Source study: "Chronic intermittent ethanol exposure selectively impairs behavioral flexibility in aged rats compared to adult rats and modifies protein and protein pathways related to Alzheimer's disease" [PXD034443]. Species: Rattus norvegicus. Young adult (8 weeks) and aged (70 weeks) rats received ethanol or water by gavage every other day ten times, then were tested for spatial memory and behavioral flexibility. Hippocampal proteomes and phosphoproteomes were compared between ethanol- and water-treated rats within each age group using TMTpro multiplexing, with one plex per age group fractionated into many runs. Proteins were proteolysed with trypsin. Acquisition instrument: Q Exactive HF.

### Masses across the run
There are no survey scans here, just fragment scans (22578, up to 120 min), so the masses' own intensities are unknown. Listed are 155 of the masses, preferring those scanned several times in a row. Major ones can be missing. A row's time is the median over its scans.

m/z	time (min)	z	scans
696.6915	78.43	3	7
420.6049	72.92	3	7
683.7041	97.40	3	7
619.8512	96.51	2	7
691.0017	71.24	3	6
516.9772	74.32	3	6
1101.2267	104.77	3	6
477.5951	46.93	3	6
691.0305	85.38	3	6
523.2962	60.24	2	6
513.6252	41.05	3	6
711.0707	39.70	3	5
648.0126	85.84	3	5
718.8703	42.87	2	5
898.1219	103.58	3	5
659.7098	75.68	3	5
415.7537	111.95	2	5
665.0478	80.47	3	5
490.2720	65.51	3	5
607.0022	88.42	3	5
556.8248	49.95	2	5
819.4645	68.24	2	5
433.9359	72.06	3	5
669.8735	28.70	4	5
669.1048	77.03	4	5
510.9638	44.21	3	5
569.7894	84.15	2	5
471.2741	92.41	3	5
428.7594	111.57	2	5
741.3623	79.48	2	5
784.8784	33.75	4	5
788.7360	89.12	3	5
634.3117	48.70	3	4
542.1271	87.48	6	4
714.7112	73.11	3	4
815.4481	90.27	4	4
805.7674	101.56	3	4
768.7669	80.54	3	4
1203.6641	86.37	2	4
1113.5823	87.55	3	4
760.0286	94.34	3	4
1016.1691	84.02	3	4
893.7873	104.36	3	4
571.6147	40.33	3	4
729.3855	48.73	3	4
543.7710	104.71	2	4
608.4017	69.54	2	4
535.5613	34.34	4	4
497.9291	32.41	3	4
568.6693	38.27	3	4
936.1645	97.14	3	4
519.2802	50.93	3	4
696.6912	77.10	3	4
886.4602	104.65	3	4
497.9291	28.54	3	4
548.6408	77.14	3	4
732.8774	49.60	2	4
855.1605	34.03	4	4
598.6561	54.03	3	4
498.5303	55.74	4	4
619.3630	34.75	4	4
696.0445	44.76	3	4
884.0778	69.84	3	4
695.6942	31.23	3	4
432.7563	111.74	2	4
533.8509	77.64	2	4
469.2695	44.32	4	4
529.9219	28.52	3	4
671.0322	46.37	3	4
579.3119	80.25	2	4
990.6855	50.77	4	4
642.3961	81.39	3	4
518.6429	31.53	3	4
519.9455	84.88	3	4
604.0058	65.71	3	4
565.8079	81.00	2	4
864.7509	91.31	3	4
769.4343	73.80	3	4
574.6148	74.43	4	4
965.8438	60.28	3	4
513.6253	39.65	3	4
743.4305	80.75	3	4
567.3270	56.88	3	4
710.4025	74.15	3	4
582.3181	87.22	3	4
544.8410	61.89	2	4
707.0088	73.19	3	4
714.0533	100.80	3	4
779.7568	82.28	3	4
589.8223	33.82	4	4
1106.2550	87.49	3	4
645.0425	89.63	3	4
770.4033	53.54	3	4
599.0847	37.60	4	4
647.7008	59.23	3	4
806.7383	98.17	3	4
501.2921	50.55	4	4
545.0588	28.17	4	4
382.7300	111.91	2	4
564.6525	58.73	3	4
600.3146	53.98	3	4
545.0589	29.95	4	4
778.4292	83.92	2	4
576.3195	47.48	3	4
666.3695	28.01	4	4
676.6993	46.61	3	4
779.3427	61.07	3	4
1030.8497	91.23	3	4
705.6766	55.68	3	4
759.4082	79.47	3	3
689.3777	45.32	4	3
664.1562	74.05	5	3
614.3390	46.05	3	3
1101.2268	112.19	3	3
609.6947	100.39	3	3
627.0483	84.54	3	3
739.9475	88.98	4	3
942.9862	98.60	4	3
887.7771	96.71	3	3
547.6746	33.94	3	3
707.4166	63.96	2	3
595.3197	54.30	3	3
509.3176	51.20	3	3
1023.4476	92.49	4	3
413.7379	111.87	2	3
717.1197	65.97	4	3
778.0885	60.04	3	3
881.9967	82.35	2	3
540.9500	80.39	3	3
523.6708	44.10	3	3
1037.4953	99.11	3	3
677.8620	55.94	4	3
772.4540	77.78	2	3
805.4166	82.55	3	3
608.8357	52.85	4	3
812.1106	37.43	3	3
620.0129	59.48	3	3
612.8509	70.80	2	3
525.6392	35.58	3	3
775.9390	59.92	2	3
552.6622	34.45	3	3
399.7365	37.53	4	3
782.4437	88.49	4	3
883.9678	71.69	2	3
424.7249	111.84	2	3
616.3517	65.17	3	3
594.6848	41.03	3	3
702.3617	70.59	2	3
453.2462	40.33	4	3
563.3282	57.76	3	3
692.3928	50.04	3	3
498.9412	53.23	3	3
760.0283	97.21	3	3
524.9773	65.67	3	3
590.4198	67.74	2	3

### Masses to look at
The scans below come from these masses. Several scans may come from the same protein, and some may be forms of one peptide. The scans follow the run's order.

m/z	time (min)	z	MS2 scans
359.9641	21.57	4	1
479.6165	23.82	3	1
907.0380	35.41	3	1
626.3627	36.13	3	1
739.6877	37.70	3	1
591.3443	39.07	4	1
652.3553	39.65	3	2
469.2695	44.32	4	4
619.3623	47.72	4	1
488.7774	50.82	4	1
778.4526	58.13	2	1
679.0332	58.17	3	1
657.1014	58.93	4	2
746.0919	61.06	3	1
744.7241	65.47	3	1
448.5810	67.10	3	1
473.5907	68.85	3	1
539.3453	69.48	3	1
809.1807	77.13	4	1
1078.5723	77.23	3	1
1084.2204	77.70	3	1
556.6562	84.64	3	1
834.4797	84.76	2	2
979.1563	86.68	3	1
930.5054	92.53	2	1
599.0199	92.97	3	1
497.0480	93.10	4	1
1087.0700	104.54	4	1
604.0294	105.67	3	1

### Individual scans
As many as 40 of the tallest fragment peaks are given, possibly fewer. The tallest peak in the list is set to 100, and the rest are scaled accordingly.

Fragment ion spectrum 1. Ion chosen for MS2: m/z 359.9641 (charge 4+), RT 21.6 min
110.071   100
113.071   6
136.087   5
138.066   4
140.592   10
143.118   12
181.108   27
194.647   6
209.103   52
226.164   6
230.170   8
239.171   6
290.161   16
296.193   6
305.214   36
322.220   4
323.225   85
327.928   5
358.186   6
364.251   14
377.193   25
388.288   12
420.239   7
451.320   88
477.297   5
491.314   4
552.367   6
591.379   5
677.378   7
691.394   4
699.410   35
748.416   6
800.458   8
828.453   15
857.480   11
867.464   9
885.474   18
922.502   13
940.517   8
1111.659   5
Top hit: [+304.2071]-HAVSEGTK[+304.2071], 0.95
Assigned peaks: 110.071 immonium H; 451.320 y(1); 305.214 cleaved tag; 699.410 b(4); 885.474 b(6); 828.453 b(5); 857.480 a(6); 867.464 b(6)-H2O; 800.458 a(5); 552.367 y(2); 226.164 y(1) 2+; 296.193 y(3)-H2O 2+; 591.379 y(3)-H2O

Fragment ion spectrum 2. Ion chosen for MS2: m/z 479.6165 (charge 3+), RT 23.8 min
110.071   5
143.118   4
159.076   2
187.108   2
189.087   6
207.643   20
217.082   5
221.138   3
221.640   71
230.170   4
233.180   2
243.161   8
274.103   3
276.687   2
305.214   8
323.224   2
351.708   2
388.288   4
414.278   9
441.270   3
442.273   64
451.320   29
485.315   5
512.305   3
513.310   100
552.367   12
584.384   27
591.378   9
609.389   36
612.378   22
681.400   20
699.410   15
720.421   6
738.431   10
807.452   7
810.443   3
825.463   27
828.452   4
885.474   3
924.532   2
Same neutral mass as scan 1, in a different charge state, but 2 min later. The peaks in common include that scan's b(4), b(5), b(6), y(1) and y(2).
Top hit: [+304.2071]-HAVSEGTK[+304.2071], 0.99
Assigned peaks: 513.310 b(2); 221.640 b(1) 2+; 442.273 b(1); 609.389 y(3); 451.320 y(1); 584.384 a(3); 825.463 y(5); 612.378 b(3); 681.400 b(4)-H2O; 699.410 b(4); 552.367 y(2); 738.431 y(4); 414.278 a(1); 591.378 y(3)-H2O; 305.214 cleaved tag; 807.452 y(5)-H2O; 720.421 y(4)-H2O; 189.087 internal SE-CO; 217.082 internal SE; 110.071 immonium H; 485.315 a(2); 828.452 b(5); 810.443 b(5)-H2O; 885.474 b(6); 274.103 internal SEG; 924.532 y(6); 187.108 internal VS; 276.687 y(2) 2+; 159.076 internal GT

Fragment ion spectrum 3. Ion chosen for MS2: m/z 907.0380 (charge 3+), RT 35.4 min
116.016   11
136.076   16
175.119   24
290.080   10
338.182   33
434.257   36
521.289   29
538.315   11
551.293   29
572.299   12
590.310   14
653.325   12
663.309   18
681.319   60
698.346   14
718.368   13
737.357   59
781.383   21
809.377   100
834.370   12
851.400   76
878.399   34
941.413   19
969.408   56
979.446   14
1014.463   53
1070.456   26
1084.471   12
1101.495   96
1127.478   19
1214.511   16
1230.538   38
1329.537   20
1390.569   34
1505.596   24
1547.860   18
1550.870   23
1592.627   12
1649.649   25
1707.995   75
Top hit: [+304.2071]-ESC[+57.0215]QC[+57.0215]TGSDC[+57.0215]ESYNGENVYR, 0.99
Assigned peaks: 809.377 b(4); 1101.495 y(9); 851.400 y(7); 681.319 b(3); 737.357 y(6); 969.408 b(5); 1014.463 y(8); 1230.538 y(10); 434.257 b(1); 1390.569 y(11); 338.182 y(2); 551.293 y(4); 521.289 b(2); 1070.456 b(6); 1649.649 y(14); 175.119 y(1); 1505.596 y(12); 781.383 a(4); 1329.537 b(9); 1127.478 b(7); 941.413 a(5); 663.309 b(3)-H2O; 1214.511 b(8); 136.076 immonium Y; 1084.471 y(9)-NH3; 653.325 a(3); 834.370 y(7)-NH3; 1592.627 y(13); 290.080 internal C[+57.0215]E

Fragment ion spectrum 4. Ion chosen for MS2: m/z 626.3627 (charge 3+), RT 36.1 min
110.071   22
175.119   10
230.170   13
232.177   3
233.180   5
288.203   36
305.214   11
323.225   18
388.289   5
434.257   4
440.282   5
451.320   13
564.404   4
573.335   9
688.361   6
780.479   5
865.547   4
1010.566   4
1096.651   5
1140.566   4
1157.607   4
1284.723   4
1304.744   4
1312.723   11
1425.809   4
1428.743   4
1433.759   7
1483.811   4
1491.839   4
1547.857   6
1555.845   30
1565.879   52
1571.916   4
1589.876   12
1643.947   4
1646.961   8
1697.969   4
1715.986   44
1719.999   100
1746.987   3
Top hit: [+304.2071]-K[+304.2071]HTVDDGLDIR, 0.99
Assigned peaks: 288.203 y(2); 110.071 immonium H; 1589.876 b(9); 305.214 cleaved tag; 175.119 y(1); 573.335 y(5); 688.361 y(6); 1304.744 b(6); 1140.566 y(10)

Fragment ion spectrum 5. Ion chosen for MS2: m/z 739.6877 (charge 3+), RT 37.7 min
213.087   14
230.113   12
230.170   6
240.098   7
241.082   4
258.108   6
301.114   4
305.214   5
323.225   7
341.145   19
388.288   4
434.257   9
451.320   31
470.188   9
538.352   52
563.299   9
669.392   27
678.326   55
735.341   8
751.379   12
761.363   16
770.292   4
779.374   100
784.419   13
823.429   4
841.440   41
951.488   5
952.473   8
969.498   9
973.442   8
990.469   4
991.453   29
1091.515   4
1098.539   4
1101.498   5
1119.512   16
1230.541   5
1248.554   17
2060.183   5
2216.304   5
Top hit: [+304.2071]-EEDTPDQEQGDMSK[+304.2071], 0.99
Assigned peaks: 779.374 b(4); 678.326 b(3); 538.352 y(2); 841.440 y(5); 451.320 y(1); 991.453 b(6); 669.392 y(3); 341.145 internal PDQ; 1248.554 b(8); 761.363 b(4)-H2O; 1119.512 b(7); 213.087 internal PD; 784.419 y(4); 230.113 internal QE-CO; 751.379 a(4); 969.498 y(6); 434.257 b(1); 470.188 internal PDQE; 563.299 b(2); 952.473 y(6)-NH3; 973.442 b(6)-H2O; 240.098 internal QE-H2O; 258.108 internal QE; 305.214 cleaved tag; 951.488 y(6)-H2O; 1230.541 b(8)-H2O; 1101.498 b(7)-H2O; 301.114 internal QGD; 823.429 y(5)-H2O; 1091.515 a(7); 1098.539 y(7)

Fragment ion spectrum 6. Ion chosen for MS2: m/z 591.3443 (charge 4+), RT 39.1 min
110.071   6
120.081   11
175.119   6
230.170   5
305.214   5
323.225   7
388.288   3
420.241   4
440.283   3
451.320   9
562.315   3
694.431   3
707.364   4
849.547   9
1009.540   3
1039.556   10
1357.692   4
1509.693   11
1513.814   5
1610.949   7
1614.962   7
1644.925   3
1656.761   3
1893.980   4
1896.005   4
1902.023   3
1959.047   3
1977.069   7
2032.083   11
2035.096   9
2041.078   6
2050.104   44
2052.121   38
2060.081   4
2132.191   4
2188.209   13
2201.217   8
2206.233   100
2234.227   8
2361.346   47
Top hit: [+304.2071]-QEFEK[+304.2071]QDELK[+304.2071]R, 0.90
Assigned peaks: 120.081 immonium F; 849.547 y(4); 175.119 y(1); 1513.814 b(7); 305.214 cleaved tag; 562.315 b(2)

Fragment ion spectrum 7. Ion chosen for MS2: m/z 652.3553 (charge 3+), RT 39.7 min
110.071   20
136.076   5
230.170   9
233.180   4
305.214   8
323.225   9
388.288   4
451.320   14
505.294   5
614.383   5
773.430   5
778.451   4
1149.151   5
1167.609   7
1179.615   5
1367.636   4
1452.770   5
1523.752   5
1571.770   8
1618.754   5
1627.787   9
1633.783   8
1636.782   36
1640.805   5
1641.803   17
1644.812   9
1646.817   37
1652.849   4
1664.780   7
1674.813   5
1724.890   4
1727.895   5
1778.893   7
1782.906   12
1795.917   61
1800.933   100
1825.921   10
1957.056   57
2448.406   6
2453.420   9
Top hit: [+304.2071]-AEAGRPYEYYK[+304.2071], 0.90
Assigned peaks: 451.320 y(1); 305.214 cleaved tag; 136.076 immonium Y; 505.294 b(2); 614.383 y(2)

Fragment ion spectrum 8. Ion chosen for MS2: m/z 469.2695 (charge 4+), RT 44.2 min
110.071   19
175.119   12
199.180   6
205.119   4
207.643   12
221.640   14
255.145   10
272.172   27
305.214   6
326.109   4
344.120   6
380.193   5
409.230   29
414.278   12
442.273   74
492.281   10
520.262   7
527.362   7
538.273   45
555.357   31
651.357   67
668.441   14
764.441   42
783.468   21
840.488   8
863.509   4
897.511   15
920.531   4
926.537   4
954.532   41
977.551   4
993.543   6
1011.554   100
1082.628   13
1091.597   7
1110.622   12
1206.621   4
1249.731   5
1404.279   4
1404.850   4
Top hit: [+304.2071]-HILDGGGGVIIEHPR, 0.99
Assigned peaks: 1011.554 b(8); 442.273 b(1); 651.357 y(5); 538.273 y(4); 764.441 y(6); 954.532 b(7); 555.357 b(2); 409.230 y(3); 272.172 y(2); 783.468 b(4); 110.071 immonium H; 897.511 b(6); 668.441 b(3); 221.640 b(1) 2+; 1082.628 a(9); 414.278 a(1); 1110.622 b(9); 175.119 y(1); 255.145 y(2)-NH3; 840.488 b(5); 1091.597 y(11); 527.362 a(2); 520.262 y(4)-H2O; 305.214 cleaved tag; 993.543 b(8)-H2O; 380.193 internal IEH; 205.119 y(3) 2+; 920.531 y(8); 863.509 y(7); 926.537 a(7); 1206.621 y(12); 977.551 y(9)

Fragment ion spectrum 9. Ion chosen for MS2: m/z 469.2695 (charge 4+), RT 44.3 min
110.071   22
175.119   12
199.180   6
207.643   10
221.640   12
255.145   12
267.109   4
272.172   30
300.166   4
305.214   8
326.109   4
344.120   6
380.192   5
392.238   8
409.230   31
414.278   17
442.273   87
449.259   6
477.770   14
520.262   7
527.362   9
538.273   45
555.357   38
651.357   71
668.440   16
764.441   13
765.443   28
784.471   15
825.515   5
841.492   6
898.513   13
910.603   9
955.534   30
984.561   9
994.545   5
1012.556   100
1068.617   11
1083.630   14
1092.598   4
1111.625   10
The same precursor as scan 8 and at about the same time. Recurring here: that scan's b(2), b(3), y(1), y(2), y(3), y(4), y(5) and y(6).
Top hit: [+304.2071]-HILDGGGGVIIEHPR, 0.99
Assigned peaks: 442.273 b(1); 651.357 y(5); 538.273 y(4); 555.357 b(2); 409.230 y(3); 272.172 y(2); 110.071 immonium H; 414.278 a(1); 668.440 b(3); 477.770 b(7) 2+; 764.441 y(6); 221.640 b(1) 2+; 175.119 y(1); 255.145 y(2)-NH3; 527.362 a(2); 392.238 b(4) 2+; 305.214 cleaved tag; 520.262 y(4)-H2O; 449.259 b(6) 2+; 380.192 internal IEH; 267.109 internal EH

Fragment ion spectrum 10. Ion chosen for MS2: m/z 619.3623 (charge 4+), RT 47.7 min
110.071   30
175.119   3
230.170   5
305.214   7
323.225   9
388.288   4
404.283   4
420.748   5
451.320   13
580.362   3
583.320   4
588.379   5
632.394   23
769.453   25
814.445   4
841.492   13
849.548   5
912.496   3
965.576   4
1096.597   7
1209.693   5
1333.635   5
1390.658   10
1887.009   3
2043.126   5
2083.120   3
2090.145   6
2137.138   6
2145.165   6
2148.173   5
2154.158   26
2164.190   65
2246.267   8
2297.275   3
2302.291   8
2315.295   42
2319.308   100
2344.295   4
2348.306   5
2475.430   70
Top hit: [+304.2071]-VK[+304.2071]ELESSEDRLEK[+304.2071], 0.90
Assigned peaks: 451.320 y(1); 305.214 cleaved tag; 849.548 y(4); 404.283 b(1); 580.362 y(2)

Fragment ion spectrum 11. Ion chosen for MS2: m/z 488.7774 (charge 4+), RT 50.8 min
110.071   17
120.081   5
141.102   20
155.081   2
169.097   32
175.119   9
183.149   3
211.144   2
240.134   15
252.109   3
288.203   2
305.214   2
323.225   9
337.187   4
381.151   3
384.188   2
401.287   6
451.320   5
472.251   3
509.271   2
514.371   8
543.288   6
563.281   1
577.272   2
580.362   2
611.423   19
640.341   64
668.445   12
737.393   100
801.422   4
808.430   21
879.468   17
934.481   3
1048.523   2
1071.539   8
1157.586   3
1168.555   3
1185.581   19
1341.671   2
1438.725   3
Top hit: [+304.2071]-HNELTGDNVGPLILR, 0.99
Assigned peaks: 611.423 y(5); 1185.581 b(8); 110.071 immonium H; 668.445 y(6); 175.119 y(1); 514.371 y(4); 1071.539 b(7); 401.287 y(3); 1438.725 b(11); 1168.555 b(8)-NH3; 1157.586 a(8); 1341.671 b(10); 288.203 y(2); 305.214 cleaved tag

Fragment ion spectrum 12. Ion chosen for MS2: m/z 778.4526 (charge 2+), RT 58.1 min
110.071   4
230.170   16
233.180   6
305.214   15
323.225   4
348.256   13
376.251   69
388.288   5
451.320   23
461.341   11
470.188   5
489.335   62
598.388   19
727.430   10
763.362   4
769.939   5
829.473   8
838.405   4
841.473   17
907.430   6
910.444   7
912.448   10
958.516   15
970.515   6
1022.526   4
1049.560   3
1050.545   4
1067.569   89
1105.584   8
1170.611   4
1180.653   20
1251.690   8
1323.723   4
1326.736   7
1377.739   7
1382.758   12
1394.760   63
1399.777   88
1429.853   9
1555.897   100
Top hit: [+304.2071]-ALPENEFK[+304.2071], 0.99
Assigned peaks: 1555.897 precursor; 1067.569 y(6); 376.251 b(1); 489.335 b(2); 451.320 y(1); 1180.653 y(7); 598.388 y(2); 841.473 y(4); 958.516 b(6); 305.214 cleaved tag; 348.256 a(1); 461.341 a(2); 727.430 y(3); 829.473 b(5); 1105.584 b(7); 970.515 y(5); 769.939 precursor-NH3 2+; 470.188 internal PENE; 1050.545 y(6)-NH3; 1049.560 y(6)-H2O

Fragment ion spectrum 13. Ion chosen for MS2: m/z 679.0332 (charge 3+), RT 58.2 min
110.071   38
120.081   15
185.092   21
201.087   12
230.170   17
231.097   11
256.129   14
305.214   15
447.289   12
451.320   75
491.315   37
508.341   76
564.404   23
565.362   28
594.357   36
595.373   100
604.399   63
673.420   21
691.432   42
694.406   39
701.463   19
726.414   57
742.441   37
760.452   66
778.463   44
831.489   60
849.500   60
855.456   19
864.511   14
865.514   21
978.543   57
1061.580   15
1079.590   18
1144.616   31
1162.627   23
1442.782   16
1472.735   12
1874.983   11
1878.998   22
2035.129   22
Top hit: [+304.2071]-SVLSSAETTEMSGK[+304.2071], 0.99
Assigned peaks: 595.373 y(3); 508.341 y(2); 451.320 y(1); 760.452 b(5)-H2O; 604.399 b(3); 849.500 b(6); 831.489 b(6)-H2O; 726.414 y(4); 978.543 b(7); 778.463 b(5); 691.432 b(4); 491.315 b(2); 1162.627 b(9)-H2O; 673.420 b(4)-H2O; 855.456 y(5); 1079.590 b(8); 305.214 cleaved tag; 1061.580 b(8)-H2O; 201.087 internal AE; 231.097 internal ET

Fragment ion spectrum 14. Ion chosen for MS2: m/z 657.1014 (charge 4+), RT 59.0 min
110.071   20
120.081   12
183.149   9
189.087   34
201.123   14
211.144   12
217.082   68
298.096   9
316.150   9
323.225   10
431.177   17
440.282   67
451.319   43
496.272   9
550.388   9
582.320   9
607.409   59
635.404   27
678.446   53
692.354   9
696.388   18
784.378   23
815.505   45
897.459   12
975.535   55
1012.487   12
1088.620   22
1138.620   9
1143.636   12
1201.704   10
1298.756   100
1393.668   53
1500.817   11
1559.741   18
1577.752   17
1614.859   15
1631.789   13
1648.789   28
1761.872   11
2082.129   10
Top hit: [+304.2071]-SEVDLYNSDPLIC[+57.0215]HAGVK[+304.2071], 0.99
Assigned peaks: 1298.756 y(9); 607.409 y(3); 975.535 y(6); 678.446 y(4); 815.505 y(5); 451.319 y(1); 1088.620 y(7); 110.071 immonium H; 1614.859 y(12); 211.144 internal PL; 1500.817 y(11); 1201.704 y(8); 183.149 internal PL-CO; 298.096 internal C[+57.0215]H; 550.388 y(2); 692.354 internal PLIC[+57.0215]HA

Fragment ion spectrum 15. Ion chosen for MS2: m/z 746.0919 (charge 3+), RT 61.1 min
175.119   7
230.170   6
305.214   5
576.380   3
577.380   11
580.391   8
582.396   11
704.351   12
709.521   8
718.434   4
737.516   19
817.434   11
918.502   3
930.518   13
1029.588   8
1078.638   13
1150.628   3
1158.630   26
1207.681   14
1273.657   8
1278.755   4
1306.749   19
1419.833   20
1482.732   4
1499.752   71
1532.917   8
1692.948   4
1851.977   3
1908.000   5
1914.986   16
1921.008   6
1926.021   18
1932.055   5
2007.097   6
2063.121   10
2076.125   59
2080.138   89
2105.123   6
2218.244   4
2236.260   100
Top hit: [+304.2071]-K[+304.2071]PEDEVLIC[+57.0215]IQQR, 0.99
Assigned peaks: 2236.260 precursor; 1499.752 y(12); 1158.630 y(9); 1419.833 b(7); 1306.749 b(6); 737.516 b(1); 1207.681 b(5); 930.518 y(7); 1078.638 b(4); 704.351 y(5); 817.434 y(6); 1273.657 y(10); 1029.588 y(8); 1532.917 b(8); 709.521 a(1); 175.119 y(1); 305.214 cleaved tag; 1482.732 y(12)-NH3; 1278.755 a(6); 1692.948 b(9)

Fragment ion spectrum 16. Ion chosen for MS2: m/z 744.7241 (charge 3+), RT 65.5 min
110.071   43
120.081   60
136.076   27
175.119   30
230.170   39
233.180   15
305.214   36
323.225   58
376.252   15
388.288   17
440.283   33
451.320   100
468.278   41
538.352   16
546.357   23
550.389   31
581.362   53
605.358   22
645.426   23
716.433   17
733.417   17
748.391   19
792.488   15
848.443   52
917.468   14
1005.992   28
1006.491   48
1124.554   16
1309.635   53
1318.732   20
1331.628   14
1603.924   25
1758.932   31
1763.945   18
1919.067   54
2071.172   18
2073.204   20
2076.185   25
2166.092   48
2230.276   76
Top hit: [+304.2071]-ATQQDFENAMNQVK[+304.2071], 0.99
Assigned peaks: 451.320 y(1); 120.081 immonium F; 1309.635 b(9); 848.443 b(5); 305.214 cleaved tag; 550.389 y(2); 605.358 b(3); 733.417 b(4); 1124.554 b(7); 792.488 y(4); 376.252 b(1)

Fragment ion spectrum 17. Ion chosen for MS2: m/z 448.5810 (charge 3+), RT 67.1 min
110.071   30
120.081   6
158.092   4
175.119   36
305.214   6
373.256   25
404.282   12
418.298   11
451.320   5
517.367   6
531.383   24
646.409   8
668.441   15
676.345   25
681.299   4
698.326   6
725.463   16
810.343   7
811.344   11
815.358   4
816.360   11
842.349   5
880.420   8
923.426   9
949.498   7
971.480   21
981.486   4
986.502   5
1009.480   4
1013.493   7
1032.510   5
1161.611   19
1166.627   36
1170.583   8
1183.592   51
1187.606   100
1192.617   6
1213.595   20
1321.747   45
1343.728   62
Top hit: no peptide assigned

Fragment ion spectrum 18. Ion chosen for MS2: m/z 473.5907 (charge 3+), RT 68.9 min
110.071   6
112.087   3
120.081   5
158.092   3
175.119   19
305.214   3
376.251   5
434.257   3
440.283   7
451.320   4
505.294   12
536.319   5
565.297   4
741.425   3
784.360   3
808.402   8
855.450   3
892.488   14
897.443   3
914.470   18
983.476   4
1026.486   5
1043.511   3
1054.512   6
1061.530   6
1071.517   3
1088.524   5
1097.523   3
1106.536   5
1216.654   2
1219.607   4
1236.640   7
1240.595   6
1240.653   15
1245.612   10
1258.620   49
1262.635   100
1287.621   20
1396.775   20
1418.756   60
Top hit: [+304.2071]-AELNEFLTR and a sodium ion in place of a proton (+21.982 Da), position not fixed by the fragments, 0.90
Assigned peaks: 1418.756 precursor; 175.119 y(1); 914.470 y(7); 505.294 b(2); 376.251 b(1); 120.081 immonium F; 536.319 y(4); 1026.486 y(8)-NH3; 784.360 y(6)-NH3; 158.092 y(1)-NH3; 112.087 immonium R-NH3; 897.443 y(7)-NH3; 305.214 cleaved tag; 1043.511 y(8)

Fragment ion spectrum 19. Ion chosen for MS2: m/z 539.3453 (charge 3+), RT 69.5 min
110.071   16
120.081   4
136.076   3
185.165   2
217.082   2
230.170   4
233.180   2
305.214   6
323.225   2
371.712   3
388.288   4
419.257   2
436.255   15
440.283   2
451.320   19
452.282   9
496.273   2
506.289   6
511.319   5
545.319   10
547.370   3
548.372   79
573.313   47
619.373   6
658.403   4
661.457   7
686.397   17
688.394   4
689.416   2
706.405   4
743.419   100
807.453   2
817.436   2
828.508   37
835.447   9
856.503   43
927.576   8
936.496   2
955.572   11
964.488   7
Top hit: [+304.2071]-MHLGLVIPK[+304.2071], 0.99
Assigned peaks: 743.419 b(4); 548.372 y(2); 573.313 b(2); 856.503 b(5); 828.508 a(5); 451.320 y(1); 686.397 b(3); 110.071 immonium H; 436.255 b(1); 955.572 b(6); 545.319 a(2); 927.576 a(6); 661.457 y(3); 305.214 cleaved tag; 658.403 a(3)

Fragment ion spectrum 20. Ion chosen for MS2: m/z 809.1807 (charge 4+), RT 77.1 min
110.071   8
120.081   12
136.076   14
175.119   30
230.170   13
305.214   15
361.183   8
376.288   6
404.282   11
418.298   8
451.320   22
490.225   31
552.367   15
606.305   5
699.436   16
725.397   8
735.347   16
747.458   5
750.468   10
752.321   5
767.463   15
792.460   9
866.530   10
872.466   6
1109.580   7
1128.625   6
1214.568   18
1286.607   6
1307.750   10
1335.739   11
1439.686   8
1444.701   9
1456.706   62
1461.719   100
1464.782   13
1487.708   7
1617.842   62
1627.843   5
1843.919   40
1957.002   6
Top hit: [+304.2071]-DGEEPAK[+304.2071]EYTDIYSTNIFTK[+304.2071], 0.99
Assigned peaks: 1843.919 b(11); 451.320 y(1); 699.436 y(3); 735.347 b(4); 552.367 y(2); 305.214 cleaved tag; 136.076 immonium Y; 1464.782 b(8); 120.081 immonium F; 1335.739 b(7); 1307.750 a(7); 1957.002 b(12); 606.305 b(3); 1627.843 b(9)

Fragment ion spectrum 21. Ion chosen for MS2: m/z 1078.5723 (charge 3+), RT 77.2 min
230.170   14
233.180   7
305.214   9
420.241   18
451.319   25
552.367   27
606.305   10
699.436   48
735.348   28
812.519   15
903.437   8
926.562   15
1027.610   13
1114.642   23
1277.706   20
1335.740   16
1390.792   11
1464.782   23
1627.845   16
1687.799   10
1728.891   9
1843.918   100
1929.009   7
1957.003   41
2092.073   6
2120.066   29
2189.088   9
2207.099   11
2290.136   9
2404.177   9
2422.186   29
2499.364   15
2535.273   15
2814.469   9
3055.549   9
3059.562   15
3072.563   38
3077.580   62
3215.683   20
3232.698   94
Same neutral mass as scan 20, in a different charge state and at about the same time. Recurring here: that scan's b(7), b(8), b(9), b(11), b(12), y(1), y(2) and y(3).
Top hit: [+304.2071]-DGEEPAK[+304.2071]EYTDIYSTNIFTK[+304.2071], 0.99
Assigned peaks: 1843.918 b(11); 699.436 y(3); 1957.003 b(12); 2120.066 b(13); 2422.186 b(16); 735.348 b(4); 552.367 y(2); 451.319 y(1); 1114.642 y(7); 1464.782 b(8); 1277.706 y(8); 420.241 b(1); 1627.845 b(9); 1335.740 b(7); 2535.273 b(17); 812.519 y(4); 2499.364 y(16); 926.562 y(5); 1027.610 y(6); 2207.099 b(14); 1390.792 y(9); 606.305 b(3); 2290.136 b(15)-H2O; 1728.891 b(10); 2814.469 y(19); 2404.177 b(16)-H2O; 305.214 cleaved tag; 2189.088 b(14)-H2O; 903.437 b(6); 1929.009 a(12); 2092.073 a(13)

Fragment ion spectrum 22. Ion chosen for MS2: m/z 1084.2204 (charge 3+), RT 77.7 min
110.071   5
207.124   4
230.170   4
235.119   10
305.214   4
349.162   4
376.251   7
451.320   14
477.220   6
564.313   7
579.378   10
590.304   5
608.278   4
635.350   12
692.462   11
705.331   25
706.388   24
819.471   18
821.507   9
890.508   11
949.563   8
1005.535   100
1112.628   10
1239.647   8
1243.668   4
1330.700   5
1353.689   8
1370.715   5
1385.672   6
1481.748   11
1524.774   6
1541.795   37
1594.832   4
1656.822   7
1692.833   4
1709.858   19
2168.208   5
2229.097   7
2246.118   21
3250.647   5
Top hit: [+304.2071]-AGMAAIADPHNQLDPNSMYQELQK[+304.2071], 0.99
Assigned peaks: 1005.535 b(8); 1541.795 y(10); 705.331 internal PHNQLD; 706.388 b(5); 2246.118 y(16); 1709.858 b(14); 819.471 b(6); 451.320 y(1); 635.350 b(4); 890.508 b(7); 692.462 y(3); 1481.748 b(12); 579.378 y(2); 1112.628 y(6); 235.119 internal PH; 821.507 y(4); 949.563 y(5); 1353.689 b(11); 1239.647 b(10); 564.313 b(3); 376.251 b(1); 1656.822 y(11); 2229.097 y(16)-NH3; 477.220 internal PHNQ; 1524.774 y(10)-NH3; 3250.647 precursor; 1330.700 y(8); 590.304 internal PHNQL; 110.071 immonium H; 1692.833 b(14)-NH3; 1594.832 b(13); 349.162 internal PHN; 1243.668 y(7); 207.124 internal PH-CO; 305.214 cleaved tag

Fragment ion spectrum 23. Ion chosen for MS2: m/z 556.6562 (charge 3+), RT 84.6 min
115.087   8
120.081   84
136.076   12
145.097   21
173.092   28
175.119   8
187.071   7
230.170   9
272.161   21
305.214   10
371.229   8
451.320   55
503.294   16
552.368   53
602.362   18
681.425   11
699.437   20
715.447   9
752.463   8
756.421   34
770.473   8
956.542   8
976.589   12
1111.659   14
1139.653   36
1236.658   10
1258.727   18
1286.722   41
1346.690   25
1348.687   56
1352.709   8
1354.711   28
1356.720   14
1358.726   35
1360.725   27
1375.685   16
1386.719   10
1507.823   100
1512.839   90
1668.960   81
Top hit: TAVVIDLGEAFTK[+304.2071], 0.99
Assigned peaks: 120.081 immonium F; 451.320 y(1); 552.368 y(2); 173.092 b(2); 145.097 a(2); 272.161 b(3); 699.437 y(3); 681.425 y(3)-H2O; 305.214 cleaved tag; 752.463 y(4)-H2O; 371.229 b(4); 956.542 y(6); 770.473 y(4)

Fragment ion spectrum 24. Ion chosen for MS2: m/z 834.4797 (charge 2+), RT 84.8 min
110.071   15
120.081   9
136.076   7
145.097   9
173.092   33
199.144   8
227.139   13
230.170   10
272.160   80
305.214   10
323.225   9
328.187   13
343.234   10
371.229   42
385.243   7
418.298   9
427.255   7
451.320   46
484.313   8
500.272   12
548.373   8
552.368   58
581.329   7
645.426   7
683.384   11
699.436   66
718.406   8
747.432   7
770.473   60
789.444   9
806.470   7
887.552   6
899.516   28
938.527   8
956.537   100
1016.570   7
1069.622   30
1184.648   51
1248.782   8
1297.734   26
Same neutral mass as scan 23, at another charge and at about the same time. Recurring here: scan 23's b(2), b(3), b(4), y(1), y(2), y(3), y(4) and y(6).
Top hit: TAVVIDLGEAFTK[+304.2071], 0.99
Assigned peaks: 956.537 y(6); 272.160 b(3); 699.436 y(3); 770.473 y(4); 552.368 y(2); 1184.648 y(8); 451.320 y(1); 371.229 b(4); 173.092 b(2); 1069.622 y(7); 899.516 y(5); 1297.734 y(9); 328.187 internal VID; 305.214 cleaved tag; 343.234 a(4); 120.081 immonium F; 145.097 a(2); 938.527 y(6)-H2O; 484.313 b(5); 199.144 internal VV; 427.255 internal VVID; 581.329 b(6)-H2O

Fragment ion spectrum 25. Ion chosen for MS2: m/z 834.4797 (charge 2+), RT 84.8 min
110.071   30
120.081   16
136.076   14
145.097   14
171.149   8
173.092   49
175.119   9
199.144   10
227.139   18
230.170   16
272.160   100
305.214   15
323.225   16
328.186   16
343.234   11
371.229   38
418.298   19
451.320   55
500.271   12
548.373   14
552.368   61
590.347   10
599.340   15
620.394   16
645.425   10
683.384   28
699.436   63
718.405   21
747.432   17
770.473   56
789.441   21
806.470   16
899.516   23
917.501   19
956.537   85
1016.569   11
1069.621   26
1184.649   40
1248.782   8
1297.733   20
The same precursor as scan 24 and at about the same time. Shared peaks include scan 24's y(2), y(3), y(4), y(5), y(6), y(7), y(8) and y(9).
Top hit: TAVVIDLGEAFTK[+304.2071], 0.99
Assigned peaks: 272.160 b(3); 956.537 y(6); 699.436 y(3); 552.368 y(2); 770.473 y(4); 451.320 y(1); 173.092 b(2); 1184.649 y(8); 371.229 b(4); 1069.621 y(7); 899.516 y(5); 1297.733 y(9); 328.186 internal VID; 120.081 immonium F; 305.214 cleaved tag; 599.340 b(6); 145.097 a(2); 343.234 a(4); 199.144 internal VV; 171.149 internal VV-CO

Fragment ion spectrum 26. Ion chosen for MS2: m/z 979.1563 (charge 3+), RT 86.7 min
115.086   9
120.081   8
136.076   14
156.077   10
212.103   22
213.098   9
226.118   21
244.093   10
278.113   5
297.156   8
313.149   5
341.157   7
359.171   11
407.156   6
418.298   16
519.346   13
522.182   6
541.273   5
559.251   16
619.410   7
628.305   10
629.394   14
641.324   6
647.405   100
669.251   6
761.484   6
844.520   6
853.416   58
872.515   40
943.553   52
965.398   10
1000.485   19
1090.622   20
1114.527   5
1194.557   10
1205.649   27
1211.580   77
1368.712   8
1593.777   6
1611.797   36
Top hit: [+304.2071]-LTQPQAFDYNEIPNFPQSTVQGH, 0.99
Assigned peaks: 647.405 b(3); 1211.580 y(11); 853.416 y(8); 943.553 b(6); 872.515 b(5); 1611.797 b(11); 1205.649 b(8); 212.103 y(4)-NH3 2+; 226.118 internal QP; 1090.622 b(7); 1000.485 y(9); 418.298 b(1); 559.251 internal PQAFD; 136.076 immonium Y; 629.394 b(3)-H2O; 519.346 b(2); 359.171 internal PNF; 628.305 y(6); 156.077 y(1); 244.093 internal NE; 1194.557 y(11)-NH3; 213.098 y(2); 120.081 immonium F; 297.156 internal PQA; 1368.712 b(9); 619.410 a(3); 341.157 y(3); 1593.777 b(11)-H2O; 641.324 internal PQSTVQ; 522.182 internal DYNE; 844.520 a(5); 407.156 internal YNE; 278.113 internal YN; 1114.527 y(10); 541.273 y(5); 313.149 internal PQS

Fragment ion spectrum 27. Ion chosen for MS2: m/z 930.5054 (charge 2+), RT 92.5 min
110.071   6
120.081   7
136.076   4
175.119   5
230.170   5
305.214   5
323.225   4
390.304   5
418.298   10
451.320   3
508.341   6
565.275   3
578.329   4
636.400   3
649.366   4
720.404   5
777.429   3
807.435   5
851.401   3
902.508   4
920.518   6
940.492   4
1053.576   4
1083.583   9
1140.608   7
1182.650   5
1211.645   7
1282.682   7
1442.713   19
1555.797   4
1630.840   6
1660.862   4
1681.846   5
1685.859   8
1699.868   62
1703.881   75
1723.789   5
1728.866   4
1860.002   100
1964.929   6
Top hit: [+304.2071]-LC[+57.0215]AASLYVLGTMTR, 0.99
Assigned peaks: 1860.002 precursor; 1442.713 y(13); 418.298 b(1); 1083.583 b(7); 1211.645 y(11); 1282.682 y(12); 1140.608 y(10); 920.518 b(6); 305.214 cleaved tag; 175.119 y(1); 1182.650 b(8); 720.404 b(4); 807.435 b(5); 390.304 a(1); 578.329 b(2); 1053.576 y(9); 902.508 b(6)-H2O; 136.076 immonium Y; 940.492 y(8); 649.366 b(3); 777.429 y(7); 565.275 y(5)

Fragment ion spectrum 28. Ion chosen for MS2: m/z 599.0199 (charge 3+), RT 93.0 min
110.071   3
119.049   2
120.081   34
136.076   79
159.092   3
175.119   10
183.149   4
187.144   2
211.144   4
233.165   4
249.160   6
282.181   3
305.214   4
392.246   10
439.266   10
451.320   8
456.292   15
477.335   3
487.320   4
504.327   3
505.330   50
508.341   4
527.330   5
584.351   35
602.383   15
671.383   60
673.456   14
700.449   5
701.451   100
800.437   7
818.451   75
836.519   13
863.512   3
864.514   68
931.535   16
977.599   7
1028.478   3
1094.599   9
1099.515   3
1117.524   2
Top hit: [+304.2071]-SLPVYIFSGAPLAR, 0.99
Assigned peaks: 701.451 b(4); 136.076 immonium Y; 818.451 y(8); 864.514 b(5); 671.383 y(7); 505.330 b(2); 584.351 y(6); 120.081 immonium F; 931.535 y(9); 602.383 b(3); 456.292 y(4); 673.456 a(4); 836.519 a(5); 439.266 y(4)-NH3; 175.119 y(1); 392.246 b(1); 1094.599 y(10); 977.599 b(6); 800.437 y(8)-H2O; 527.330 y(5); 183.149 internal LP-CO; 487.320 b(2)-H2O; 211.144 internal LP; 305.214 cleaved tag; 282.181 internal APL; 477.335 a(2)

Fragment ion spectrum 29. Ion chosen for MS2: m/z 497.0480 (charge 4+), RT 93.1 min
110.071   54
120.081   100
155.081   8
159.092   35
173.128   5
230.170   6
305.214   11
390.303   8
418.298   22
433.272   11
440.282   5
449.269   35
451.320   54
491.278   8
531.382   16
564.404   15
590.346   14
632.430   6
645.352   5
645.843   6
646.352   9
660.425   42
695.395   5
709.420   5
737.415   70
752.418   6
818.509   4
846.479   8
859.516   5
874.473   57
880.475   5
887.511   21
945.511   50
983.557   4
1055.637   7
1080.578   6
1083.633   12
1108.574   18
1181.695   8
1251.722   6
Top hit: [+304.2071]-ADVFHAYLSLLK[+304.2071], 0.99
Assigned peaks: 120.081 immonium F; 737.415 b(4); 874.473 b(5); 451.320 y(1); 110.071 immonium H; 945.511 b(6); 1108.574 b(7); 564.404 y(2); 590.346 b(3); 305.214 cleaved tag; 491.278 b(2); 846.479 a(5); 1080.578 a(7); 645.843 b(9)-H2O 2+; 709.420 a(4)

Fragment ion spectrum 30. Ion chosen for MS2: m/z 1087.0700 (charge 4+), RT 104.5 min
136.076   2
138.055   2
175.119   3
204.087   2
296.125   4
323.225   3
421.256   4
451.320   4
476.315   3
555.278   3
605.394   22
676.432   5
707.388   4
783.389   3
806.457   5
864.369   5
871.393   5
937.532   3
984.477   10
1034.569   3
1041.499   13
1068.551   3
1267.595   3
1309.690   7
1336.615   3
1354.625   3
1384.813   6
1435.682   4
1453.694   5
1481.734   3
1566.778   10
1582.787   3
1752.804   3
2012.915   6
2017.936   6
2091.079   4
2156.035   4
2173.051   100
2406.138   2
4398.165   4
Top hit: [+304.2071]-FC[+57.0215]SGDLGPESVLPDTQLLDPMLAEAPTTPLAQAPGK[+304.2071], 0.90
Assigned peaks: 605.394 y(3); 1041.499 b(7); 984.477 b(6); 1566.778 b(12); 1384.813 y(11); 871.393 b(5); 676.432 y(4); 1453.694 b(11); 451.320 y(1); 1435.682 b(11)-H2O; 1336.615 b(10)-H2O; 1354.625 b(10); 555.278 internal PDTQL; 1267.595 b(9)

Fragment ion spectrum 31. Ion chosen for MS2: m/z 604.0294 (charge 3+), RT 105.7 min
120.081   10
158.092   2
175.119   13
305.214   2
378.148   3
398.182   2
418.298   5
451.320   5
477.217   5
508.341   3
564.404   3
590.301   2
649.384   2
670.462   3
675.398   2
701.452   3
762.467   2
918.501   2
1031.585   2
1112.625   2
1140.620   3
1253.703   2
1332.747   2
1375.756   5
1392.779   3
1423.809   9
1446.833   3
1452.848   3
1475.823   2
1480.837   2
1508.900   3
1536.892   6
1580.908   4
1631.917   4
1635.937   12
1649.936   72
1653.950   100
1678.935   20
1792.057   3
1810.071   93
Top hit: [+304.2071]-ISGSILNELIGLVR and a sodium ion in place of a proton (+21.982 Da), position not fixed by the fragments, 0.90
Assigned peaks: 1810.071 precursor; 175.119 y(1); 1423.809 b(11); 1536.892 b(12); 1375.756 y(13)-NH3; 418.298 b(1); 670.462 y(6); 1392.779 y(13); 1508.900 a(12); 1140.620 b(8); 1112.625 a(8); 649.384 b(4); 918.501 y(8)-NH3; 1253.703 b(9); 762.467 b(5); 1031.585 y(9)-NH3; 305.214 cleaved tag; 158.092 y(1)-NH3

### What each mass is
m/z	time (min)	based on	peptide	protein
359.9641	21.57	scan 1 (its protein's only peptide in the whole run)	[+304.2071]-HAVSEGTK[+304.2071]	Core Histone H2A/H2B/H3 domain-containing protein (A0ABK0LRD2) (or a close relative) (rests on one peptide)
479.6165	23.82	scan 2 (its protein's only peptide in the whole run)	[+304.2071]-HAVSEGTK[+304.2071]	Core Histone H2A/H2B/H3 domain-containing protein (A0ABK0LRD2) (or a close relative) (rests on one peptide)
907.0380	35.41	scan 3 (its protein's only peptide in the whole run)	[+304.2071]-ESC[+57.0215]QC[+57.0215]TGSDC[+57.0215]ESYNGENVYR	Tspan8 (rests on one peptide)
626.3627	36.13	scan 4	[+304.2071]-K[+304.2071]HTVDDGLDIR	Cand1
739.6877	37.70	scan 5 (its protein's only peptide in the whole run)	[+304.2071]-EEDTPDQEQGDMSK[+304.2071]	Rabl2 (rests on one peptide)
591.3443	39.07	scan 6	[+304.2071]-QEFEK[+304.2071]QDELK[+304.2071]R	Cand1
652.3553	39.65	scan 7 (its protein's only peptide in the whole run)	[+304.2071]-AEAGRPYEYYK[+304.2071]	Efnb1 (rests on one peptide)
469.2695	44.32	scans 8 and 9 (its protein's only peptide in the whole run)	[+304.2071]-HILDGGGGVIIEHPR	Fam171b (rests on one peptide)
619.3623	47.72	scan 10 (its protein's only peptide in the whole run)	[+304.2071]-VK[+304.2071]ELESSEDRLEK[+304.2071]	Luzp1 (rests on one peptide)
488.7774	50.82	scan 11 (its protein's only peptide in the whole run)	[+304.2071]-HNELTGDNVGPLILR	Cisd2 (rests on one peptide)
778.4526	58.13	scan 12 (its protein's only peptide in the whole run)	[+304.2071]-ALPENEFK[+304.2071]	Kcna4 (rests on one peptide)
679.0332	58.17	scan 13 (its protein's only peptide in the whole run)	[+304.2071]-SVLSSAETTEMSGK[+304.2071]	Dhrs1 (rests on one peptide)
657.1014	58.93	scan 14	[+304.2071]-SEVDLYNSDPLIC[+57.0215]HAGVK[+304.2071]	Mgll
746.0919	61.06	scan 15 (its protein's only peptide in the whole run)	[+304.2071]-K[+304.2071]PEDEVLIC[+57.0215]IQQR	Capn5 (rests on one peptide)
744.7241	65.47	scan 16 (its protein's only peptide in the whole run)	[+304.2071]-ATQQDFENAMNQVK[+304.2071]	Eci2 (rests on one peptide)
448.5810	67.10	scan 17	unknown	-
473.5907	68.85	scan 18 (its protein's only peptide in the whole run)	[+304.2071]-AELNEFLTR + a sodium ion in place of a proton (+21.982 Da) (site open)	Rps3 (rests on one peptide)
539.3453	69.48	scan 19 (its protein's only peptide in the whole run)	[+304.2071]-MHLGLVIPK[+304.2071]	Asph (rests on one peptide)
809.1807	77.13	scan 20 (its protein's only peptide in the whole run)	[+304.2071]-DGEEPAK[+304.2071]EYTDIYSTNIFTK[+304.2071]	Arsb (rests on one peptide)
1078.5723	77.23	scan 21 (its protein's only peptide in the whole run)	[+304.2071]-DGEEPAK[+304.2071]EYTDIYSTNIFTK[+304.2071]	Arsb (rests on one peptide)
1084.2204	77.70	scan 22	[+304.2071]-AGMAAIADPHNQLDPNSMYQELQK[+304.2071]	a variant or close relative of Slc27a1
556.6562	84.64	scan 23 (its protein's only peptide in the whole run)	TAVVIDLGEAFTK[+304.2071]	Actr10 (rests on one peptide)
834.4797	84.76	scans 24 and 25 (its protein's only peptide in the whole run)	TAVVIDLGEAFTK[+304.2071]	Actr10 (rests on one peptide)
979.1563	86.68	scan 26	[+304.2071]-LTQPQAFDYNEIPNFPQSTVQGH	Pnp
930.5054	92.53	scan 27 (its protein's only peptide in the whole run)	[+304.2071]-LC[+57.0215]AASLYVLGTMTR	Mtfp1 (rests on one peptide)
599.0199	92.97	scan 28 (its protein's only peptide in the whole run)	[+304.2071]-SLPVYIFSGAPLAR	Slitrk4 (rests on one peptide)
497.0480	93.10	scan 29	[+304.2071]-ADVFHAYLSLLK[+304.2071]	Cand1
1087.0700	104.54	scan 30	[+304.2071]-FC[+57.0215]SGDLGPESVLPDTQLLDPMLAEAPTTPLAQAPGK[+304.2071]	Slc27a1
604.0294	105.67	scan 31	[+304.2071]-ISGSILNELIGLVR plus a sodium ion in place of a proton (+21.982 Da), site not determined	Cand1

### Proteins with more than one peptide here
- Scans 4, 6, 29 and 31: 4 peptides of Cullin-associated NEDD8-dissociated protein 1 (Cand1, P97536). These scans cover residues 392-403, 730-743, 1072-1082 and 1164-1174 of its 1230 residues.
- Scans 22 and 30: 2 peptides of Long-chain fatty acid transport protein 1 (Slc27a1, P97849) or of its close relatives.